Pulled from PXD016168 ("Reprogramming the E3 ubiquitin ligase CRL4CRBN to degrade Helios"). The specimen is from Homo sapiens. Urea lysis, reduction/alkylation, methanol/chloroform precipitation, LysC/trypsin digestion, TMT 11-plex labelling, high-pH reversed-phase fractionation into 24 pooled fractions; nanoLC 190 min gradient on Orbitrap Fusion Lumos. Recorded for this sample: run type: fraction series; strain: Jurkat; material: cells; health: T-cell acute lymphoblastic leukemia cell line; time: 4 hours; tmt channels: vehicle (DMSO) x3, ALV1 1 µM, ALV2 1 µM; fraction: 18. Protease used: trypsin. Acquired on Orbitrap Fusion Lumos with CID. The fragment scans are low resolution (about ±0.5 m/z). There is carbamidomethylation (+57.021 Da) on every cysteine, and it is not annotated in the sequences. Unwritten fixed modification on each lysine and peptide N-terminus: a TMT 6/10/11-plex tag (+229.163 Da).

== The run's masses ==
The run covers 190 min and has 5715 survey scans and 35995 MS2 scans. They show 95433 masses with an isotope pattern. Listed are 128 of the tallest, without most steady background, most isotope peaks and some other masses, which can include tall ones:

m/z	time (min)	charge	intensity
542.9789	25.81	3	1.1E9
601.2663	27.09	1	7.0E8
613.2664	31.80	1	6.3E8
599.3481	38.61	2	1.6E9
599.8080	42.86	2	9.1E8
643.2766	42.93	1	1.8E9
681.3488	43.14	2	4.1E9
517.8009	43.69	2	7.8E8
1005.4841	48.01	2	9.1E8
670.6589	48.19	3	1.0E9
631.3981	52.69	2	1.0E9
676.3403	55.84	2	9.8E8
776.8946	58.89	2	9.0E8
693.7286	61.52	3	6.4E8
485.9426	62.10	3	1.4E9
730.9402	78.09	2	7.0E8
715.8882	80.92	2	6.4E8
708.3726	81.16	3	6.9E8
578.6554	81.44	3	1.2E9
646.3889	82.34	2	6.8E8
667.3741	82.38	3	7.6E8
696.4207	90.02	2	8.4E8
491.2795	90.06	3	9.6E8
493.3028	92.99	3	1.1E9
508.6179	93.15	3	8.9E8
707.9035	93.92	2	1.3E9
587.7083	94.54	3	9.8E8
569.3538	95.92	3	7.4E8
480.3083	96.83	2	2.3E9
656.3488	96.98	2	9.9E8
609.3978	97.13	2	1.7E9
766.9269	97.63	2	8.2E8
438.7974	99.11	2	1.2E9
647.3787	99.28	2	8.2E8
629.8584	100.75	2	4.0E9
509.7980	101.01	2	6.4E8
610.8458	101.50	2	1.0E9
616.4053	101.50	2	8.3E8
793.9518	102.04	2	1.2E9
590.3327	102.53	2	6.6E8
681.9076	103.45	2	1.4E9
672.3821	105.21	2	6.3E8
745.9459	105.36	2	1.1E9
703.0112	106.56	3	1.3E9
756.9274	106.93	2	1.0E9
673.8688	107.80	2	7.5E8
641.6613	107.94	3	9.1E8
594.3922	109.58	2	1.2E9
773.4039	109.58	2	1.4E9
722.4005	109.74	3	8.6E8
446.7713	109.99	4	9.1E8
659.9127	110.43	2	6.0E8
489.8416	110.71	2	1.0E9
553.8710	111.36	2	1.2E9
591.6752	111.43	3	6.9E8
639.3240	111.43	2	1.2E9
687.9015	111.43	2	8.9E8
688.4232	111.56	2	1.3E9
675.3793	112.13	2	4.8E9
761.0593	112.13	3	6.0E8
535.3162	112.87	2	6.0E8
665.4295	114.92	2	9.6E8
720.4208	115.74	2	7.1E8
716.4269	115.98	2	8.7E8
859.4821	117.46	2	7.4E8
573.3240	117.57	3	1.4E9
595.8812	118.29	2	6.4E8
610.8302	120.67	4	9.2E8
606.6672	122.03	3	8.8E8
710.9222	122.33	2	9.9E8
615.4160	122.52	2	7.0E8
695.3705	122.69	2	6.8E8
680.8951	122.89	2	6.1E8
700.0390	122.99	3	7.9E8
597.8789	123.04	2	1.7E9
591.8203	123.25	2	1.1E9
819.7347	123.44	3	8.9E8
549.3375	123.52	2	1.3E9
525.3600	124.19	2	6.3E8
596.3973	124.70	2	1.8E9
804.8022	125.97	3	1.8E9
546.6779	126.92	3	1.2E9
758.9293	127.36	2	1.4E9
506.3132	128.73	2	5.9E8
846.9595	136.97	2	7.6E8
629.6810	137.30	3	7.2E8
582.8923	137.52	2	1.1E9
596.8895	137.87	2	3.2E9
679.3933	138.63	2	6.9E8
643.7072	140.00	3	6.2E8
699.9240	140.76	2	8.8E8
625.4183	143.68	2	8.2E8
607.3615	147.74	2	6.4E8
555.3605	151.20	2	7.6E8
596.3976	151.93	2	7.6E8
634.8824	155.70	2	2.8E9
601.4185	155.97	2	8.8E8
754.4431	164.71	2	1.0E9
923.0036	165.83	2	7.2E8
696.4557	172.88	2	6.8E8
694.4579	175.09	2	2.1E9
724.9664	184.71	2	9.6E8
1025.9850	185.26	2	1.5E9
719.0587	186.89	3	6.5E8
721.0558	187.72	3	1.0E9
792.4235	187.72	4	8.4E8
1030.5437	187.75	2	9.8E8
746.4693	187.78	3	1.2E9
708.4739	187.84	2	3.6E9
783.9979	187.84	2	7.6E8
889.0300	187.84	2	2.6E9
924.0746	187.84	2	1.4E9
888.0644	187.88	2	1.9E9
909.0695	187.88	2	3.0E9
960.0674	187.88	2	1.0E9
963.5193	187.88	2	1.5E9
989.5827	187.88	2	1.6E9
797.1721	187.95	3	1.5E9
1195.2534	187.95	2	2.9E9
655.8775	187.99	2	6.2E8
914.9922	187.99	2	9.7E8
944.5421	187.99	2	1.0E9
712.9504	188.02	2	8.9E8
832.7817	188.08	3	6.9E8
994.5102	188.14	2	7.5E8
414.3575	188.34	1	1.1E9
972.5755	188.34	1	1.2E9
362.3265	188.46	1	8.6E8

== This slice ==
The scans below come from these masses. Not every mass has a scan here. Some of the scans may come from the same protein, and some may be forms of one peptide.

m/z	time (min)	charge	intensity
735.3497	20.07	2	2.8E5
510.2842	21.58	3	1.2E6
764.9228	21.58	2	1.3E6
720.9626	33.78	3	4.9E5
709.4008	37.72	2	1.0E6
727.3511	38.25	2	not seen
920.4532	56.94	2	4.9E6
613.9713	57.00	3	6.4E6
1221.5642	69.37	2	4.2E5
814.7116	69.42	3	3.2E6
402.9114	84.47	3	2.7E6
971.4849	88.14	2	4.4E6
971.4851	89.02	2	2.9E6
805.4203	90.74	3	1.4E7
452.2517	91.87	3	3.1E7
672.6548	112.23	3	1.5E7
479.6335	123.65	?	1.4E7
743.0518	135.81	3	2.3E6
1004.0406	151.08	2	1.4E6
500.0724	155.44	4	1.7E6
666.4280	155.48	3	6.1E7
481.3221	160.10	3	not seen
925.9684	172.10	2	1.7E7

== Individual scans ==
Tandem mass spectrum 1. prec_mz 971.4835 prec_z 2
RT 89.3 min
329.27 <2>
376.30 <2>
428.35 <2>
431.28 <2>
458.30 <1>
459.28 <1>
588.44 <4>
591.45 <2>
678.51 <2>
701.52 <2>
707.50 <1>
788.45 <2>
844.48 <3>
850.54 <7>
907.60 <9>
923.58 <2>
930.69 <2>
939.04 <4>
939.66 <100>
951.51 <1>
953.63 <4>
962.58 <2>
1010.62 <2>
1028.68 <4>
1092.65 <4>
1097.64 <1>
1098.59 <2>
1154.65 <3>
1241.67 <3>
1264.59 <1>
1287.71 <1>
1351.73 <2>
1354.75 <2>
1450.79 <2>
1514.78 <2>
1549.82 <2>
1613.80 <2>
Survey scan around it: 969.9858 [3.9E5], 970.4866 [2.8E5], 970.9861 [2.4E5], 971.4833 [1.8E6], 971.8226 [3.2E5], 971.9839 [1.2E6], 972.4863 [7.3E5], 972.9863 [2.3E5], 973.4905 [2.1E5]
Putative peptide: VVYSGDTM[+15.9949]PCEALVR, very likely
Protein: Zinc phosphodiesterase ELAC protein 2 (ELAC2, Q9BQ52)
Identified fragments: 458.30 -> y4, 844.48 -> y7, 1092.65 -> y9, 1514.78 -> y13, 1613.80 -> y14, 329.27 -> b1, 428.35 -> b2, 591.45 -> b3, 678.51 -> b4, 850.54 -> b6, 951.51 -> b7, 1098.59 -> b8, 962.58 -> prec-H2O^2

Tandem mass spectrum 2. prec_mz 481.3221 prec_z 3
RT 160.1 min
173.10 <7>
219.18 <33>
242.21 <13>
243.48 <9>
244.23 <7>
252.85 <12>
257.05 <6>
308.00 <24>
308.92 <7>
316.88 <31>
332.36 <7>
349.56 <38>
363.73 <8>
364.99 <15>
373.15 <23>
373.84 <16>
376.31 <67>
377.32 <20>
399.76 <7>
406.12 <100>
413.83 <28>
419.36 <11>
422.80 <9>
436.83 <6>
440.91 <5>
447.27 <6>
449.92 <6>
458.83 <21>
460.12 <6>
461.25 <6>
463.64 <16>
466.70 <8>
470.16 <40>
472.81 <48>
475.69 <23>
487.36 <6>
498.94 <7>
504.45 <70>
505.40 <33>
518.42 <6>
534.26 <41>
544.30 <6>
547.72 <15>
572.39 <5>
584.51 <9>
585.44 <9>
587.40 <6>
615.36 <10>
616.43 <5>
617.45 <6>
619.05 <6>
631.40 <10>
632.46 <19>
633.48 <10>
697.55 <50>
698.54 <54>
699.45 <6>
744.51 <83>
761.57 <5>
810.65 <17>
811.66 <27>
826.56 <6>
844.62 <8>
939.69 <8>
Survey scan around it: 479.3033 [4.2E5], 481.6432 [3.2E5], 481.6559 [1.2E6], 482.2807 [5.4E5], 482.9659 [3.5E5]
Putative peptide: LQLLLQQK, near certain
Protein: Midnolin (MIDN, Q504T8)
Identified fragments: 376.31 -> y1, 504.45 -> y2, 252.85 -> y2^2, 632.46 -> y3, 316.88 -> y3^2, 373.15 -> y4^2, 584.51 -> b3, 697.55 -> b4, 349.56 -> b4^2, 810.65 -> b5, 406.12 -> b5^2, 470.16 -> b6^2, 534.26 -> b7^2, 487.36 -> y2-NH3, 615.36 -> y3-NH3, 475.69 -> prec-H2O^3, 377.32 -> y1 isotope, 616.43 -> y3-NH3 isotope, 633.48 -> y3 isotope

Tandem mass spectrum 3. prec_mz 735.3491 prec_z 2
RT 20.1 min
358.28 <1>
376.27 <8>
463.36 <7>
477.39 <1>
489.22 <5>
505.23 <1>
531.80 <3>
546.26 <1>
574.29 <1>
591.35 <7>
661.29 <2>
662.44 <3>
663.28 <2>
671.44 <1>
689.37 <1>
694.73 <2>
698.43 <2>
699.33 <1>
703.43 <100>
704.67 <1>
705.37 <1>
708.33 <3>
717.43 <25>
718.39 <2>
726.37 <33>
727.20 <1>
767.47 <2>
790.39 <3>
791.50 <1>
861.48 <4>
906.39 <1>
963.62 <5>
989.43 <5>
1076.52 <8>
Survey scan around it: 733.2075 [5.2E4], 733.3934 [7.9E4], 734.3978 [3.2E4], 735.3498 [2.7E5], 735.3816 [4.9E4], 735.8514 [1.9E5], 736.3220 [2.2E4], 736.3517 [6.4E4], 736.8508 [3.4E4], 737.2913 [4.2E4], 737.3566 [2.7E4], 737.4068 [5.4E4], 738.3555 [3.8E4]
Putative peptide: QFM[+15.9949]DEQAAER, very likely
Protein: Pericentrin (PCNT, O95613)
Identified fragments: 703.43 -> y6, 767.47 -> b4, 726.37 -> prec-H2O^2

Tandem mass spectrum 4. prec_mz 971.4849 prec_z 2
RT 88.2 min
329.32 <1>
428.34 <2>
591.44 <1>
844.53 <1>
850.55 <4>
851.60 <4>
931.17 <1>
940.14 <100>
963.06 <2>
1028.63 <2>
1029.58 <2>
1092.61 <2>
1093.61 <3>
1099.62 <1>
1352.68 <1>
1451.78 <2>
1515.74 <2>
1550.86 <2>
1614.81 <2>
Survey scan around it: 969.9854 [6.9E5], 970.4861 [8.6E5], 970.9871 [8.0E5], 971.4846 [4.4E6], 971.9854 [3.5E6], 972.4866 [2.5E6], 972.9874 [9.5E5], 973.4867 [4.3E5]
The same precursor as scan 1. Shared peaks include scan 1's b1, b2, b3, b6, y7 and y9.
Putative peptide: VVYSGDTM[+15.9949]PCEALVR, very likely
Protein: Zinc phosphodiesterase ELAC protein 2 (ELAC2, Q9BQ52)
Identified fragments: 844.53 -> y7, 1092.61 -> y9, 329.32 -> b1, 428.34 -> b2, 591.44 -> b3, 850.55 -> b6

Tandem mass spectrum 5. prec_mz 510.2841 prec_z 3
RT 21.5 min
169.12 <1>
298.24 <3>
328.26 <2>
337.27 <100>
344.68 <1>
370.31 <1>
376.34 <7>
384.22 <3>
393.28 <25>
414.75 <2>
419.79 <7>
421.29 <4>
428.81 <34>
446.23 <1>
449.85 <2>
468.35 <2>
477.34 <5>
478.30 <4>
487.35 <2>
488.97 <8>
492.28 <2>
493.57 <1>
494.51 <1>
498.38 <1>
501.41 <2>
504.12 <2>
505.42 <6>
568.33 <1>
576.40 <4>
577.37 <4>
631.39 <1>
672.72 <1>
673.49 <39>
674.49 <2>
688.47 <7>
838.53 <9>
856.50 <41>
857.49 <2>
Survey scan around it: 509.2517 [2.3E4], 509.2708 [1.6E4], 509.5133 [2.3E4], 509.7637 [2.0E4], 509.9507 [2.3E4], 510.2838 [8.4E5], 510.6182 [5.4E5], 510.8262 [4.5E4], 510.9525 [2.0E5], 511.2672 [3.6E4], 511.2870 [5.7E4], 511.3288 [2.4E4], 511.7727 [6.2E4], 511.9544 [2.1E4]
Putative peptide: SAQDGPAPAEK, near certain
Protein: Zinc phosphodiesterase ELAC protein 2 (ELAC2, Q9BQ52)
Identified fragments: 376.34 -> y1, 505.42 -> y2, 576.40 -> y3, 673.49 -> y4, 337.27 -> y4^2, 421.29 -> y6^2, 631.39 -> b4, 688.47 -> b5, 393.28 -> b6^2, 856.50 -> b7, 428.81 -> b7^2, 477.34 -> b8^2, 384.22 -> b6-H2O^2, 838.53 -> b7-H2O, 419.79 -> b7-H2O^2, 674.49 -> y4 isotope, 857.49 -> b7 isotope

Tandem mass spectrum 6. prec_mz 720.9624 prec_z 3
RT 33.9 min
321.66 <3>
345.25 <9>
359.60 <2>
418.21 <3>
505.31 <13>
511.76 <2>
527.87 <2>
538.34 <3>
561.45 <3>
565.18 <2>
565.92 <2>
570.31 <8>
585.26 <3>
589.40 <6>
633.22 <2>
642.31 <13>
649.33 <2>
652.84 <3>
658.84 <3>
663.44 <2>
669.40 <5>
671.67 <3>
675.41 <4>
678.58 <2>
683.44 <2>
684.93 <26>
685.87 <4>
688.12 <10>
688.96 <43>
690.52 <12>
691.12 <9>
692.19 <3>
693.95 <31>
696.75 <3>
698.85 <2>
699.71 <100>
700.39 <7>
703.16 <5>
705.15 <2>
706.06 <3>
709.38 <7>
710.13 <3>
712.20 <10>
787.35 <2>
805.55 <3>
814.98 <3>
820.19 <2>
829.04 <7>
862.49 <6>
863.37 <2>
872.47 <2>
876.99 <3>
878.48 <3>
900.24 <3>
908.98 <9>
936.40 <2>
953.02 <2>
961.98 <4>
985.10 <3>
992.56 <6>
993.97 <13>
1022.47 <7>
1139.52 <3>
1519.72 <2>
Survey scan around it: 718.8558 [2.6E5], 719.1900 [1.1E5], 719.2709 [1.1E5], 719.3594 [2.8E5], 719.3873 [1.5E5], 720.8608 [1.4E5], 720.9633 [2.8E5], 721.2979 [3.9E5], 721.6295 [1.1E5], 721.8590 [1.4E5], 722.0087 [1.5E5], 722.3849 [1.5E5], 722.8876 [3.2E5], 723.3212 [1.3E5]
Putative peptide: DPFECNM[+15.9949]CGYHSQDR, near certain
Protein: DNA-binding protein Ikaros (IKZF1, Q13422)
Identified fragments: 418.21 -> y3, 505.31 -> y4, 642.31 -> y5, 321.66 -> y5^2, 805.55 -> y6, 862.49 -> y7, 1022.47 -> y8, 511.76 -> y8^2, 585.26 -> y9^2, 908.98 -> y14^2, 345.25 -> b1, 589.40 -> b3, 878.48 -> b5, 992.56 -> b6, 1139.52 -> b7, 570.31 -> b7^2, 1519.72 -> b10, 829.04 -> b11^2, 872.47 -> b12^2, 936.40 -> b13^2, 993.97 -> b14^2, 700.39 -> b4-H2O, 690.52 -> a4

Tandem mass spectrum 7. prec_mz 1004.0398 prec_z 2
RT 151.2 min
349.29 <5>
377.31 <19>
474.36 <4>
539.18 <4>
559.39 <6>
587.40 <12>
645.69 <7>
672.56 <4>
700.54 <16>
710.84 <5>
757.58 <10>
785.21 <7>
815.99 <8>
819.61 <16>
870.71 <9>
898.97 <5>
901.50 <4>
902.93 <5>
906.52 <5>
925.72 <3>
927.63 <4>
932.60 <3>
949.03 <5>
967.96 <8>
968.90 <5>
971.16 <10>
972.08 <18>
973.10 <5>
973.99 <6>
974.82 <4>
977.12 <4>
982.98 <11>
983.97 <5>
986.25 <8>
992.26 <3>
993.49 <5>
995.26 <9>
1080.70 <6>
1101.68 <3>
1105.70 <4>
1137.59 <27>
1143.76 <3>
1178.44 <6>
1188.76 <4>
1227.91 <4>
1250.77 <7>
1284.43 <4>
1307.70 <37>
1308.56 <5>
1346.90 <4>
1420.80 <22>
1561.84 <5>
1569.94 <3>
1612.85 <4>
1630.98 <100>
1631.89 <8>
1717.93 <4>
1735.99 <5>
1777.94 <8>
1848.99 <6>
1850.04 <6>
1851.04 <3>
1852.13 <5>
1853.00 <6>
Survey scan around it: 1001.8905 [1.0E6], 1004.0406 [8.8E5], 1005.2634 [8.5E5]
Putative peptide: FPILGLGSSSGTNTSSPR, near certain
Protein: AT-rich interactive domain-containing protein 3B (ARID3B, Q8IVW6)
Identified fragments: 819.61 -> y8, 906.52 -> y9, 993.49 -> y10, 1080.70 -> y11, 1137.59 -> y12, 1250.77 -> y13, 1307.70 -> y14, 1420.80 -> y15, 1630.98 -> y17, 815.99 -> y17^2, 377.31 -> b1, 474.36 -> b2, 587.40 -> b3, 700.54 -> b4, 757.58 -> b5, 870.71 -> b6, 927.63 -> b7, 1101.68 -> b9, 1188.76 -> b10, 1346.90 -> b12, 1561.84 -> b14, 1735.99 -> b16, 1612.85 -> y17-H2O, 1227.91 -> b11-H2O, 1717.93 -> b16-H2O, 349.29 -> a1, 559.39 -> a3, 672.56 -> a4, 995.26 -> prec-H2O^2, 1308.56 -> y14 isotope

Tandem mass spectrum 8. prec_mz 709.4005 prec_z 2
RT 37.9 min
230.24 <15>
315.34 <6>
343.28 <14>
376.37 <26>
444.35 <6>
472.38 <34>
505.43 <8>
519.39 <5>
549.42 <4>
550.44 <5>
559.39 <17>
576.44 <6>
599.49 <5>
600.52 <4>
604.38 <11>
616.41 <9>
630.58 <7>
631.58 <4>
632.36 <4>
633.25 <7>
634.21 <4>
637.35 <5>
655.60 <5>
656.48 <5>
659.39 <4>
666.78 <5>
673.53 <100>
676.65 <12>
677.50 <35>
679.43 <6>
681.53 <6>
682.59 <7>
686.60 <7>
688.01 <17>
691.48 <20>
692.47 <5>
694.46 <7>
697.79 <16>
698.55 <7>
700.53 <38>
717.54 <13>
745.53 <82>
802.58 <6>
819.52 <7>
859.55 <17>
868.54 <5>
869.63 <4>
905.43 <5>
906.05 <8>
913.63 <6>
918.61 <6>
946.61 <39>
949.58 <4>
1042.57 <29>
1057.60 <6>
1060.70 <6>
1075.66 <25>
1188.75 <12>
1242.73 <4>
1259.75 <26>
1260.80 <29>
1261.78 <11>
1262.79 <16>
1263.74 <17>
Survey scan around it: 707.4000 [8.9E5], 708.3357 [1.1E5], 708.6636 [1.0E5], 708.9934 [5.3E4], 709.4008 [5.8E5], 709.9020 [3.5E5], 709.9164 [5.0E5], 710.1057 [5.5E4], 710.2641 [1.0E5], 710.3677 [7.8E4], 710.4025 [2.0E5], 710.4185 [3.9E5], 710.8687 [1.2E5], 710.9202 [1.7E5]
Putative peptide: LESGEPAEK, near certain
Protein: AT-rich interactive domain-containing protein 3B (ARID3B, Q8IVW6)
Identified fragments: 376.37 -> y1, 505.43 -> y2, 576.44 -> y3, 673.53 -> y4, 802.58 -> y5, 859.55 -> y6, 946.61 -> y7, 1075.66 -> y8, 343.28 -> b1, 472.38 -> b2, 559.39 -> b3, 616.41 -> b4, 745.53 -> b5, 913.63 -> b7, 1042.57 -> b8, 655.60 -> y4-H2O, 1057.60 -> y8-H2O, 315.34 -> a1, 444.35 -> a2, 700.53 -> prec-H2O^2

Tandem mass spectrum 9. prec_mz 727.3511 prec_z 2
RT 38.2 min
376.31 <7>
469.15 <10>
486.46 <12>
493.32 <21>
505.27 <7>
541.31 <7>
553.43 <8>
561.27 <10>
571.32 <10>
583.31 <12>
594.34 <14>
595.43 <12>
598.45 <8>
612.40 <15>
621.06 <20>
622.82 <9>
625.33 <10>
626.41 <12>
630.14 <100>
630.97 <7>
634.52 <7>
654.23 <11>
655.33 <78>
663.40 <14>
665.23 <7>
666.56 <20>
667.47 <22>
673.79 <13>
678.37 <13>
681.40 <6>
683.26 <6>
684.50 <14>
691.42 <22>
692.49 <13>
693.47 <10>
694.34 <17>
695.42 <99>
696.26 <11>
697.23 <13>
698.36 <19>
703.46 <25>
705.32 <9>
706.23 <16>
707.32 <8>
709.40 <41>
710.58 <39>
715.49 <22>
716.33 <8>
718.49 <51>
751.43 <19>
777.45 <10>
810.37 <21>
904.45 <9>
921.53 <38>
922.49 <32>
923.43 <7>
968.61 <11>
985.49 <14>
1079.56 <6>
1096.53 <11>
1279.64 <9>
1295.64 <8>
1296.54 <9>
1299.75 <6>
Putative peptide: QFMDEQAAER, very likely
Protein: Pericentrin (PCNT, O95613)
Identified fragments: 703.46 -> y6, 1096.53 -> y9, 505.27 -> b2, 751.43 -> b4, 1079.56 -> b7, 1279.64 -> b9, 718.49 -> prec-H2O^2

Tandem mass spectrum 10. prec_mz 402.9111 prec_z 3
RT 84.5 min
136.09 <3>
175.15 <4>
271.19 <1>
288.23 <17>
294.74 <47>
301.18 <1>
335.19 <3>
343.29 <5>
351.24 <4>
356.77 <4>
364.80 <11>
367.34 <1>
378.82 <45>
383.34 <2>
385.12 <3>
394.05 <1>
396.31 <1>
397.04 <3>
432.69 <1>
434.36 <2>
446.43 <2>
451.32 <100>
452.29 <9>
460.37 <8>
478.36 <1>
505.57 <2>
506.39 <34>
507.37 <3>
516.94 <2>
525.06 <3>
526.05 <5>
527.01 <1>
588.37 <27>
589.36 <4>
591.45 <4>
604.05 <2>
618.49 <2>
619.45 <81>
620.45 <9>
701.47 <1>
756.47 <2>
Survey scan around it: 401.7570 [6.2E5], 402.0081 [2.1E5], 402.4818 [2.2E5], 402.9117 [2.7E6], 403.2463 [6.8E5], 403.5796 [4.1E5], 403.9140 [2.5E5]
Putative peptide: LYLHYLR, near certain
Protein: Pericentrin (PCNT, O95613)
Identified fragments: 175.15 -> y1, 288.23 -> y2, 451.32 -> y3, 588.37 -> y4, 294.74 -> y4^2, 701.47 -> y5, 351.24 -> y5^2, 343.29 -> b1, 506.39 -> b2, 619.45 -> b3, 756.47 -> b4, 378.82 -> b4^2, 460.37 -> b5^2, 516.94 -> b6^2, 591.45 -> a3, 397.04 -> prec-H2O^3, 136.09 -> imm. Y, 452.29 -> y3 isotope, 507.37 -> b2 isotope, 589.36 -> y4 isotope, 620.45 -> b3 isotope

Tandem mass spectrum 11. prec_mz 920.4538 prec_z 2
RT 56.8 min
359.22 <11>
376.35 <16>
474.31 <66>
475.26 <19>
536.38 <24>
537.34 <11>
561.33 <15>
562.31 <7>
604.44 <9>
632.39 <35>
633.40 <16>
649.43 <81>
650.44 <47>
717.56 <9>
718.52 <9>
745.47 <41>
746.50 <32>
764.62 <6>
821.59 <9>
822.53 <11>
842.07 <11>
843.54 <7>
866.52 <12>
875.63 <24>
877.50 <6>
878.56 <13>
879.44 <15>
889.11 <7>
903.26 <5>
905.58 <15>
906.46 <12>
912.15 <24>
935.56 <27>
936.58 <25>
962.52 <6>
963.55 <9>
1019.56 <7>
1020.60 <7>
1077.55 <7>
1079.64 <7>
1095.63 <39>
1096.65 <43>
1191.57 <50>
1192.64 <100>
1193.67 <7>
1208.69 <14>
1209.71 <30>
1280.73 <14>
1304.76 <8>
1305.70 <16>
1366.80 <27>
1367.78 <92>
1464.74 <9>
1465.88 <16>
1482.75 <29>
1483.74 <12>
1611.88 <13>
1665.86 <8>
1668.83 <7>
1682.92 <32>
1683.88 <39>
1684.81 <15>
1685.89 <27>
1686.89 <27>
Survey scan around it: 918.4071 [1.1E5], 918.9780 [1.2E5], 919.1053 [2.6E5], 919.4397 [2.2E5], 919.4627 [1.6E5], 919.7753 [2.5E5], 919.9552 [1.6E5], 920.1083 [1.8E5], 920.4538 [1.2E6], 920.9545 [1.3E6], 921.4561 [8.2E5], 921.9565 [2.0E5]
Putative peptide: EDSALCGGGDICK, near certain
Protein: Pericentrin (PCNT, O95613)
Identified fragments: 376.35 -> y1, 536.38 -> y2, 649.43 -> y3, 764.62 -> y4, 821.59 -> y5, 878.56 -> y6, 935.56 -> y7, 1095.63 -> y8, 1208.69 -> y9, 1366.80 -> y11, 359.22 -> b1, 474.31 -> b2, 561.33 -> b3, 632.39 -> b4, 745.47 -> b5, 905.58 -> b6, 962.52 -> b7, 1019.56 -> b8, 1191.57 -> b10, 1304.76 -> b11, 1464.74 -> b12, 1077.55 -> y8-H2O, 604.44 -> a4, 717.56 -> a5, 877.50 -> a6, 475.26 -> b2 isotope, 537.34 -> y2 isotope, 562.31 -> b3 isotope, 633.40 -> b4 isotope

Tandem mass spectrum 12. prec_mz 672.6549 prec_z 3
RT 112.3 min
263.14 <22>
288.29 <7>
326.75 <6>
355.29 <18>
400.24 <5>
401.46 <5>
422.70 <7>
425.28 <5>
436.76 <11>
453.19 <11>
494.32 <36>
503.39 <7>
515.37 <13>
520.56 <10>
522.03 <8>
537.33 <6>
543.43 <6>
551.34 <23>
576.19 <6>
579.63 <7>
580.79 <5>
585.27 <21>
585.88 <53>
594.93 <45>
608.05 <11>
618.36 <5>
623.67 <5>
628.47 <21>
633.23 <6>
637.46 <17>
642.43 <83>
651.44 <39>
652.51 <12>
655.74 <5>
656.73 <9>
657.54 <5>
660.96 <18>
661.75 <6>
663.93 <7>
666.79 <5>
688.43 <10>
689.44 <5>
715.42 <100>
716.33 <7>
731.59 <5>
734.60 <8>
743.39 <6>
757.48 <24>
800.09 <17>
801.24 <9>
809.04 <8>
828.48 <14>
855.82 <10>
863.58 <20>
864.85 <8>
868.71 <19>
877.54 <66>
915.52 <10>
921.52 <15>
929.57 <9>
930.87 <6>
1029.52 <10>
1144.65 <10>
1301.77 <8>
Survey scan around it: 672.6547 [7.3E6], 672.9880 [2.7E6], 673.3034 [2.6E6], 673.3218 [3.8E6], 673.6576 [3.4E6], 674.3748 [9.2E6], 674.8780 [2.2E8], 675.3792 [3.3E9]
Putative peptide: LGDHGYDNSLPSMHPF, near certain
Protein: Bis(5'-adenosyl)-triphosphatase ENPP4 (ENPP4, Q9Y6X5)
Identified fragments: 263.14 -> y2, 618.36 -> y5, 715.42 -> y6, 828.48 -> y7, 915.52 -> y8, 1029.52 -> y9, 1144.65 -> y10, 515.37 -> b3, 326.75 -> b4^2, 355.29 -> b5^2, 436.76 -> b6^2, 494.32 -> b7^2, 551.34 -> b8^2, 594.93 -> b9^2, 1301.77 -> b10, 651.44 -> b10^2, 743.39 -> b12^2, 877.54 -> b14^2, 642.43 -> b10-H2O^2, 734.60 -> b12-H2O^2, 868.71 -> b14-H2O^2, 800.09 -> b13-H2O^2 or y14-H2O^2, 809.04 -> y14^2 or b13^2, 666.79 -> prec-H2O^3, 716.33 -> y6 isotope

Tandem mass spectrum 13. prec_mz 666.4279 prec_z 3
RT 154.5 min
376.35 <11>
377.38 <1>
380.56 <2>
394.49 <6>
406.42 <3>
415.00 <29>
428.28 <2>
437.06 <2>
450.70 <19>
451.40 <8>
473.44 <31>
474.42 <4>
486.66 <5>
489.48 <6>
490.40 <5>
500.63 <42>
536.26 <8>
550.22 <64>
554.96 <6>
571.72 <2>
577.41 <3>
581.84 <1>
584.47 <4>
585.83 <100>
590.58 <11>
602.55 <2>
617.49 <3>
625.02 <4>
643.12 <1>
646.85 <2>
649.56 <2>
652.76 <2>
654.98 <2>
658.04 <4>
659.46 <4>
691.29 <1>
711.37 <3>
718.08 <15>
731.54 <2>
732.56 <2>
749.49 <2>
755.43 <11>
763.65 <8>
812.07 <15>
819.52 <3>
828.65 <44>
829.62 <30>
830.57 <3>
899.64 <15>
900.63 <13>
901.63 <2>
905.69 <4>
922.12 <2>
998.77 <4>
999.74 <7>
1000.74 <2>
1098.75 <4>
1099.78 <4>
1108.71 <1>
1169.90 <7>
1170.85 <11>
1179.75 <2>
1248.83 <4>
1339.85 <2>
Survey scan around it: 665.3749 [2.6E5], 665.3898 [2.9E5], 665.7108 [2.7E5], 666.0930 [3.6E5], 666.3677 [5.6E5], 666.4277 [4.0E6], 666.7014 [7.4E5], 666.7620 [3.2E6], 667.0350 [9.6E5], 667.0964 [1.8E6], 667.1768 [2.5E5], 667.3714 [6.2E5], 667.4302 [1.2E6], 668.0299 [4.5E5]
Putative peptide: PLHPLLVVAPNQLK, near certain
Protein: Zinc phosphodiesterase ELAC protein 2 (ELAC2, Q9BQ52)
Identified fragments: 376.35 -> y1, 489.48 -> y2, 617.49 -> y3, 731.54 -> y4, 828.65 -> y5, 415.00 -> y5^2, 899.64 -> y6, 998.77 -> y7, 577.41 -> b3, 394.49 -> b5^2, 999.74 -> b7, 500.63 -> b7^2, 1098.75 -> b8, 550.22 -> b8^2, 1169.90 -> b9, 585.83 -> b9^2, 755.43 -> b12^2, 625.02 -> b10-H2O^2, 450.70 -> y6^2 or b6^2, 377.38 -> y1 isotope, 829.62 -> y5 isotope, 1000.74 -> b7 isotope

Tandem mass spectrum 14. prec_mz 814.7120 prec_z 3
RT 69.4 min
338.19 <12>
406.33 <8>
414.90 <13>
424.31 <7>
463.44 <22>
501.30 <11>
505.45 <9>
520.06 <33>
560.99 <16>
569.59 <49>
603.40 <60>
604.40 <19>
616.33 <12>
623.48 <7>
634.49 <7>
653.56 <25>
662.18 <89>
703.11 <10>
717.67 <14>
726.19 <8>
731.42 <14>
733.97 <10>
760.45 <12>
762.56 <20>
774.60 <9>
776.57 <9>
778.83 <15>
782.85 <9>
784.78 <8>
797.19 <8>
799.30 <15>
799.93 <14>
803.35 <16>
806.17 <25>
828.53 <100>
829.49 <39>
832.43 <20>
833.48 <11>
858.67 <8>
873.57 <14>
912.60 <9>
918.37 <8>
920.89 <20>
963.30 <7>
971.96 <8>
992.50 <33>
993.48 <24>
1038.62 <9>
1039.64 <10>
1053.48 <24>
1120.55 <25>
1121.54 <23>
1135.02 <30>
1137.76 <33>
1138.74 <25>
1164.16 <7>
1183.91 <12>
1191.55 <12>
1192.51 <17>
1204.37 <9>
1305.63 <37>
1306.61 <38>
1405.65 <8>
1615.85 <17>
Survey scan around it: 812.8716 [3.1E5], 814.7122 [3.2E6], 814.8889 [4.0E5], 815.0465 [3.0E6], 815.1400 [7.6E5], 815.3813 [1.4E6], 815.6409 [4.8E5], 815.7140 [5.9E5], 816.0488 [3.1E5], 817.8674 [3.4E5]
Putative peptide: DSGNPQPLVNAQCTDDYYR, near certain
Protein: Transient receptor potential cation channel subfamily V member 2 (TRPV2, Q9Y5S1)
Identified fragments: 338.19 -> y2, 501.30 -> y3, 616.33 -> y4, 731.42 -> y5, 832.43 -> y6, 992.50 -> y7, 1120.55 -> y8, 1191.55 -> y9, 1305.63 -> y10, 653.56 -> y10^2, 703.11 -> y11^2, 920.89 -> y15^2, 603.40 -> b4, 828.53 -> b6, 414.90 -> b6^2, 463.44 -> b7^2, 1038.62 -> b8, 520.06 -> b8^2, 1137.76 -> b9, 569.59 -> b9^2, 662.18 -> b11^2, 726.19 -> b12^2, 806.17 -> b13^2, 797.19 -> b13-H2O^2, 604.40 -> b4 isotope, 829.49 -> b6 isotope, 833.48 -> y6 isotope, 993.48 -> y7 isotope, 1138.74 -> b9 isotope, 1306.61 -> y10 isotope

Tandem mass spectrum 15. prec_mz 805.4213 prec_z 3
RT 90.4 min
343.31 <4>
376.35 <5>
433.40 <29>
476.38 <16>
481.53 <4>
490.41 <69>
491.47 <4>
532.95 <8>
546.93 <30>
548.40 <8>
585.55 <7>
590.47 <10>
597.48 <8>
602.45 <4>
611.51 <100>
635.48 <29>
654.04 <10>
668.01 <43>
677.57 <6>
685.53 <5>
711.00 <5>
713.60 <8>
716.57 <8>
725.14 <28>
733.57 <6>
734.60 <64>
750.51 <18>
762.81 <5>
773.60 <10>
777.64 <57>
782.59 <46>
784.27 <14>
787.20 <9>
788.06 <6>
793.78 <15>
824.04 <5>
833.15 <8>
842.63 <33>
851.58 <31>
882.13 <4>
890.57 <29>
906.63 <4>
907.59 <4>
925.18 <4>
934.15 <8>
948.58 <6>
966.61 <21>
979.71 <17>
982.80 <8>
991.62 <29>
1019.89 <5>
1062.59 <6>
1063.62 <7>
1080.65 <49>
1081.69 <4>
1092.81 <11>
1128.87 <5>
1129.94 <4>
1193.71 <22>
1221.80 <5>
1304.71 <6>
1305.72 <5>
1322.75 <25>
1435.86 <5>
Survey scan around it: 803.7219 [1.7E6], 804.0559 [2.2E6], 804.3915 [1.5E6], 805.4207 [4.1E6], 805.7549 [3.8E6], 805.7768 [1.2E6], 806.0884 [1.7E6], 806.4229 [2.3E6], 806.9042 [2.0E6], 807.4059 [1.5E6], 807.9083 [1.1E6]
Putative peptide: LLEQEHIEINDTDSDGK, near certain
Protein: 2-5A-dependent ribonuclease (RNASEL, Q05823)
Identified fragments: 376.35 -> y1, 433.40 -> y2, 548.40 -> y3, 635.48 -> y4, 750.51 -> y5, 851.58 -> y6, 966.61 -> y7, 1080.65 -> y8, 1193.71 -> y9, 597.48 -> y9^2, 1322.75 -> y10, 1435.86 -> y11, 787.20 -> y12^2, 654.04 -> y15^3, 343.31 -> b1, 585.55 -> b3, 713.60 -> b4, 842.63 -> b5, 979.71 -> b6, 490.41 -> b6^2, 1092.81 -> b7, 546.93 -> b7^2, 1221.80 -> b8, 611.51 -> b8^2, 668.01 -> b9^2, 725.14 -> b10^2, 782.59 -> b11^2, 833.15 -> b12^2, 890.57 -> b13^2, 934.15 -> b14^2, 991.62 -> b15^2, 733.57 -> y5-NH3, 948.58 -> y7-H2O, 1062.59 -> y8-H2O, 1063.62 -> y8-NH3, 1304.71 -> y10-H2O, 906.63 -> y14-H2O^2, 602.45 -> b8-H2O^2, 773.60 -> b11-H2O^2, 824.04 -> b12-H2O^2, 925.18 -> b14-H2O^2, 982.80 -> b15-H2O^2, 1081.69 -> y8 isotope

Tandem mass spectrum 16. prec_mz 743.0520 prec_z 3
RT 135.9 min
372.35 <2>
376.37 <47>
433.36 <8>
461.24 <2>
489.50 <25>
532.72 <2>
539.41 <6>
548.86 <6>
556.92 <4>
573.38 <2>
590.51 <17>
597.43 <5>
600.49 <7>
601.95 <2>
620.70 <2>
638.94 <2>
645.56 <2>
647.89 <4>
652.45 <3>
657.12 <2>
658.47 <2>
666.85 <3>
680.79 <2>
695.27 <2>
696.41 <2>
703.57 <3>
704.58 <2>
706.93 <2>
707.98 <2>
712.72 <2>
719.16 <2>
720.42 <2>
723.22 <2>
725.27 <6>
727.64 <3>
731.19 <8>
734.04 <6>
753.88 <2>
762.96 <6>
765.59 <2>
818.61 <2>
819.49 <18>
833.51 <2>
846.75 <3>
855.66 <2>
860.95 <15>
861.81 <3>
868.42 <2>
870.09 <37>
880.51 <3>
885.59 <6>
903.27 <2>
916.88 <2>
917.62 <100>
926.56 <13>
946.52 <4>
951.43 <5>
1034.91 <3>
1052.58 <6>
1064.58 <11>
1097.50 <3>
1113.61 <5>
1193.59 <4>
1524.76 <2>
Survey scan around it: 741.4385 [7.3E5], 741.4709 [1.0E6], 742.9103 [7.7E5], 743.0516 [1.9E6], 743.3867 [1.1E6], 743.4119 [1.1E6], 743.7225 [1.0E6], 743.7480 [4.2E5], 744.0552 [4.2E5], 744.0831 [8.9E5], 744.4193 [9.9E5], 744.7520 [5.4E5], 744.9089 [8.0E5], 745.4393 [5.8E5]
Putative peptide: NYT[+27.9949]DEAIETDDLTIK, likely
Protein: Proteasome subunit alpha type-7 (PSMA7, O14818), if the peptide is right
Identified fragments: 376.37 -> y1, 489.50 -> y2, 590.51 -> y3, 703.57 -> y4, 818.61 -> y5, 880.51 -> b5, 951.43 -> b6, 1064.58 -> b7, 1193.59 -> b8, 597.43 -> b8^2, 647.89 -> b9^2, 1524.76 -> b11, 762.96 -> b11^2, 819.49 -> b12^2, 870.09 -> b13^2, 926.56 -> b14^2, 696.41 -> b10-H2O^2, 753.88 -> b11-H2O^2, 917.62 -> b14-H2O^2, 860.95 -> y13^2 or b13-H2O^2

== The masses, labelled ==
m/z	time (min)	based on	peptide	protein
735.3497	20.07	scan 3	QFM[+15.9949]DEQAAER	PCNT
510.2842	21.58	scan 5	SAQDGPAPAEK	ELAC2
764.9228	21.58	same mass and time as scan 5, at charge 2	SAQDGPAPAEK	ELAC2
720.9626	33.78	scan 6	DPFECNM[+15.9949]CGYHSQDR	IKZF1
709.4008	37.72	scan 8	LESGEPAEK	ARID3B
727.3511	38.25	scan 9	QFMDEQAAER	PCNT
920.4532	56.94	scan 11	EDSALCGGGDICK	PCNT
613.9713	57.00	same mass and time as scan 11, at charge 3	EDSALCGGGDICK	PCNT
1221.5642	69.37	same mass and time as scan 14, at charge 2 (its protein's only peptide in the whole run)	DSGNPQPLVNAQCTDDYYR	TRPV2 (rests on one peptide)
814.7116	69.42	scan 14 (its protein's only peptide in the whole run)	DSGNPQPLVNAQCTDDYYR	TRPV2 (rests on one peptide)
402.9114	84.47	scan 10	LYLHYLR	PCNT
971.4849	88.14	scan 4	VVYSGDTM[+15.9949]PCEALVR	ELAC2
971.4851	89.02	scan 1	VVYSGDTM[+15.9949]PCEALVR	ELAC2
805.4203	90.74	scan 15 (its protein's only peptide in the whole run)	LLEQEHIEINDTDSDGK	RNASEL (rests on one peptide)
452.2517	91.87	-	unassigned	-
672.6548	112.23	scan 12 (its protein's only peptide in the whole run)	LGDHGYDNSLPSMHPF	ENPP4 (rests on one peptide)
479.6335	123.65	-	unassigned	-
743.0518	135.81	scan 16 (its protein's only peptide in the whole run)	NYT[+27.9949]DEAIETDDLTIK (uncertain)	PSMA7, if the peptide is right (rests on one peptide)
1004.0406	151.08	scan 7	FPILGLGSSSGTNTSSPR	ARID3B
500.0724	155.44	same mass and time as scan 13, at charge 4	PLHPLLVVAPNQLK	ELAC2
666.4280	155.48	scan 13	PLHPLLVVAPNQLK	ELAC2
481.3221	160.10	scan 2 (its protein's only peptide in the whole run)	LQLLLQQK	MIDN (rests on one peptide)
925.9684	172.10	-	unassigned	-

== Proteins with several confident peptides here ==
- Scans 1, 4, 5 and 13: 3 peptides of Zinc phosphodiesterase ELAC protein 2 (ELAC2, Q9BQ52). These scans cover residues 466-476, 572-585 and 661-675 of its 826 residues.
- Scans 3, 9, 10 and 11: 3 peptides of Pericentrin (PCNT, O95613). These scans cover residues 59-71, 1479-1488 and 3135-3141 of its 3336 residues.
- Scans 7 and 8: 2 peptides of AT-rich interactive domain-containing protein 3B (ARID3B, Q8IVW6). These scans cover residues 362-379 and 428-436 of its 561 residues.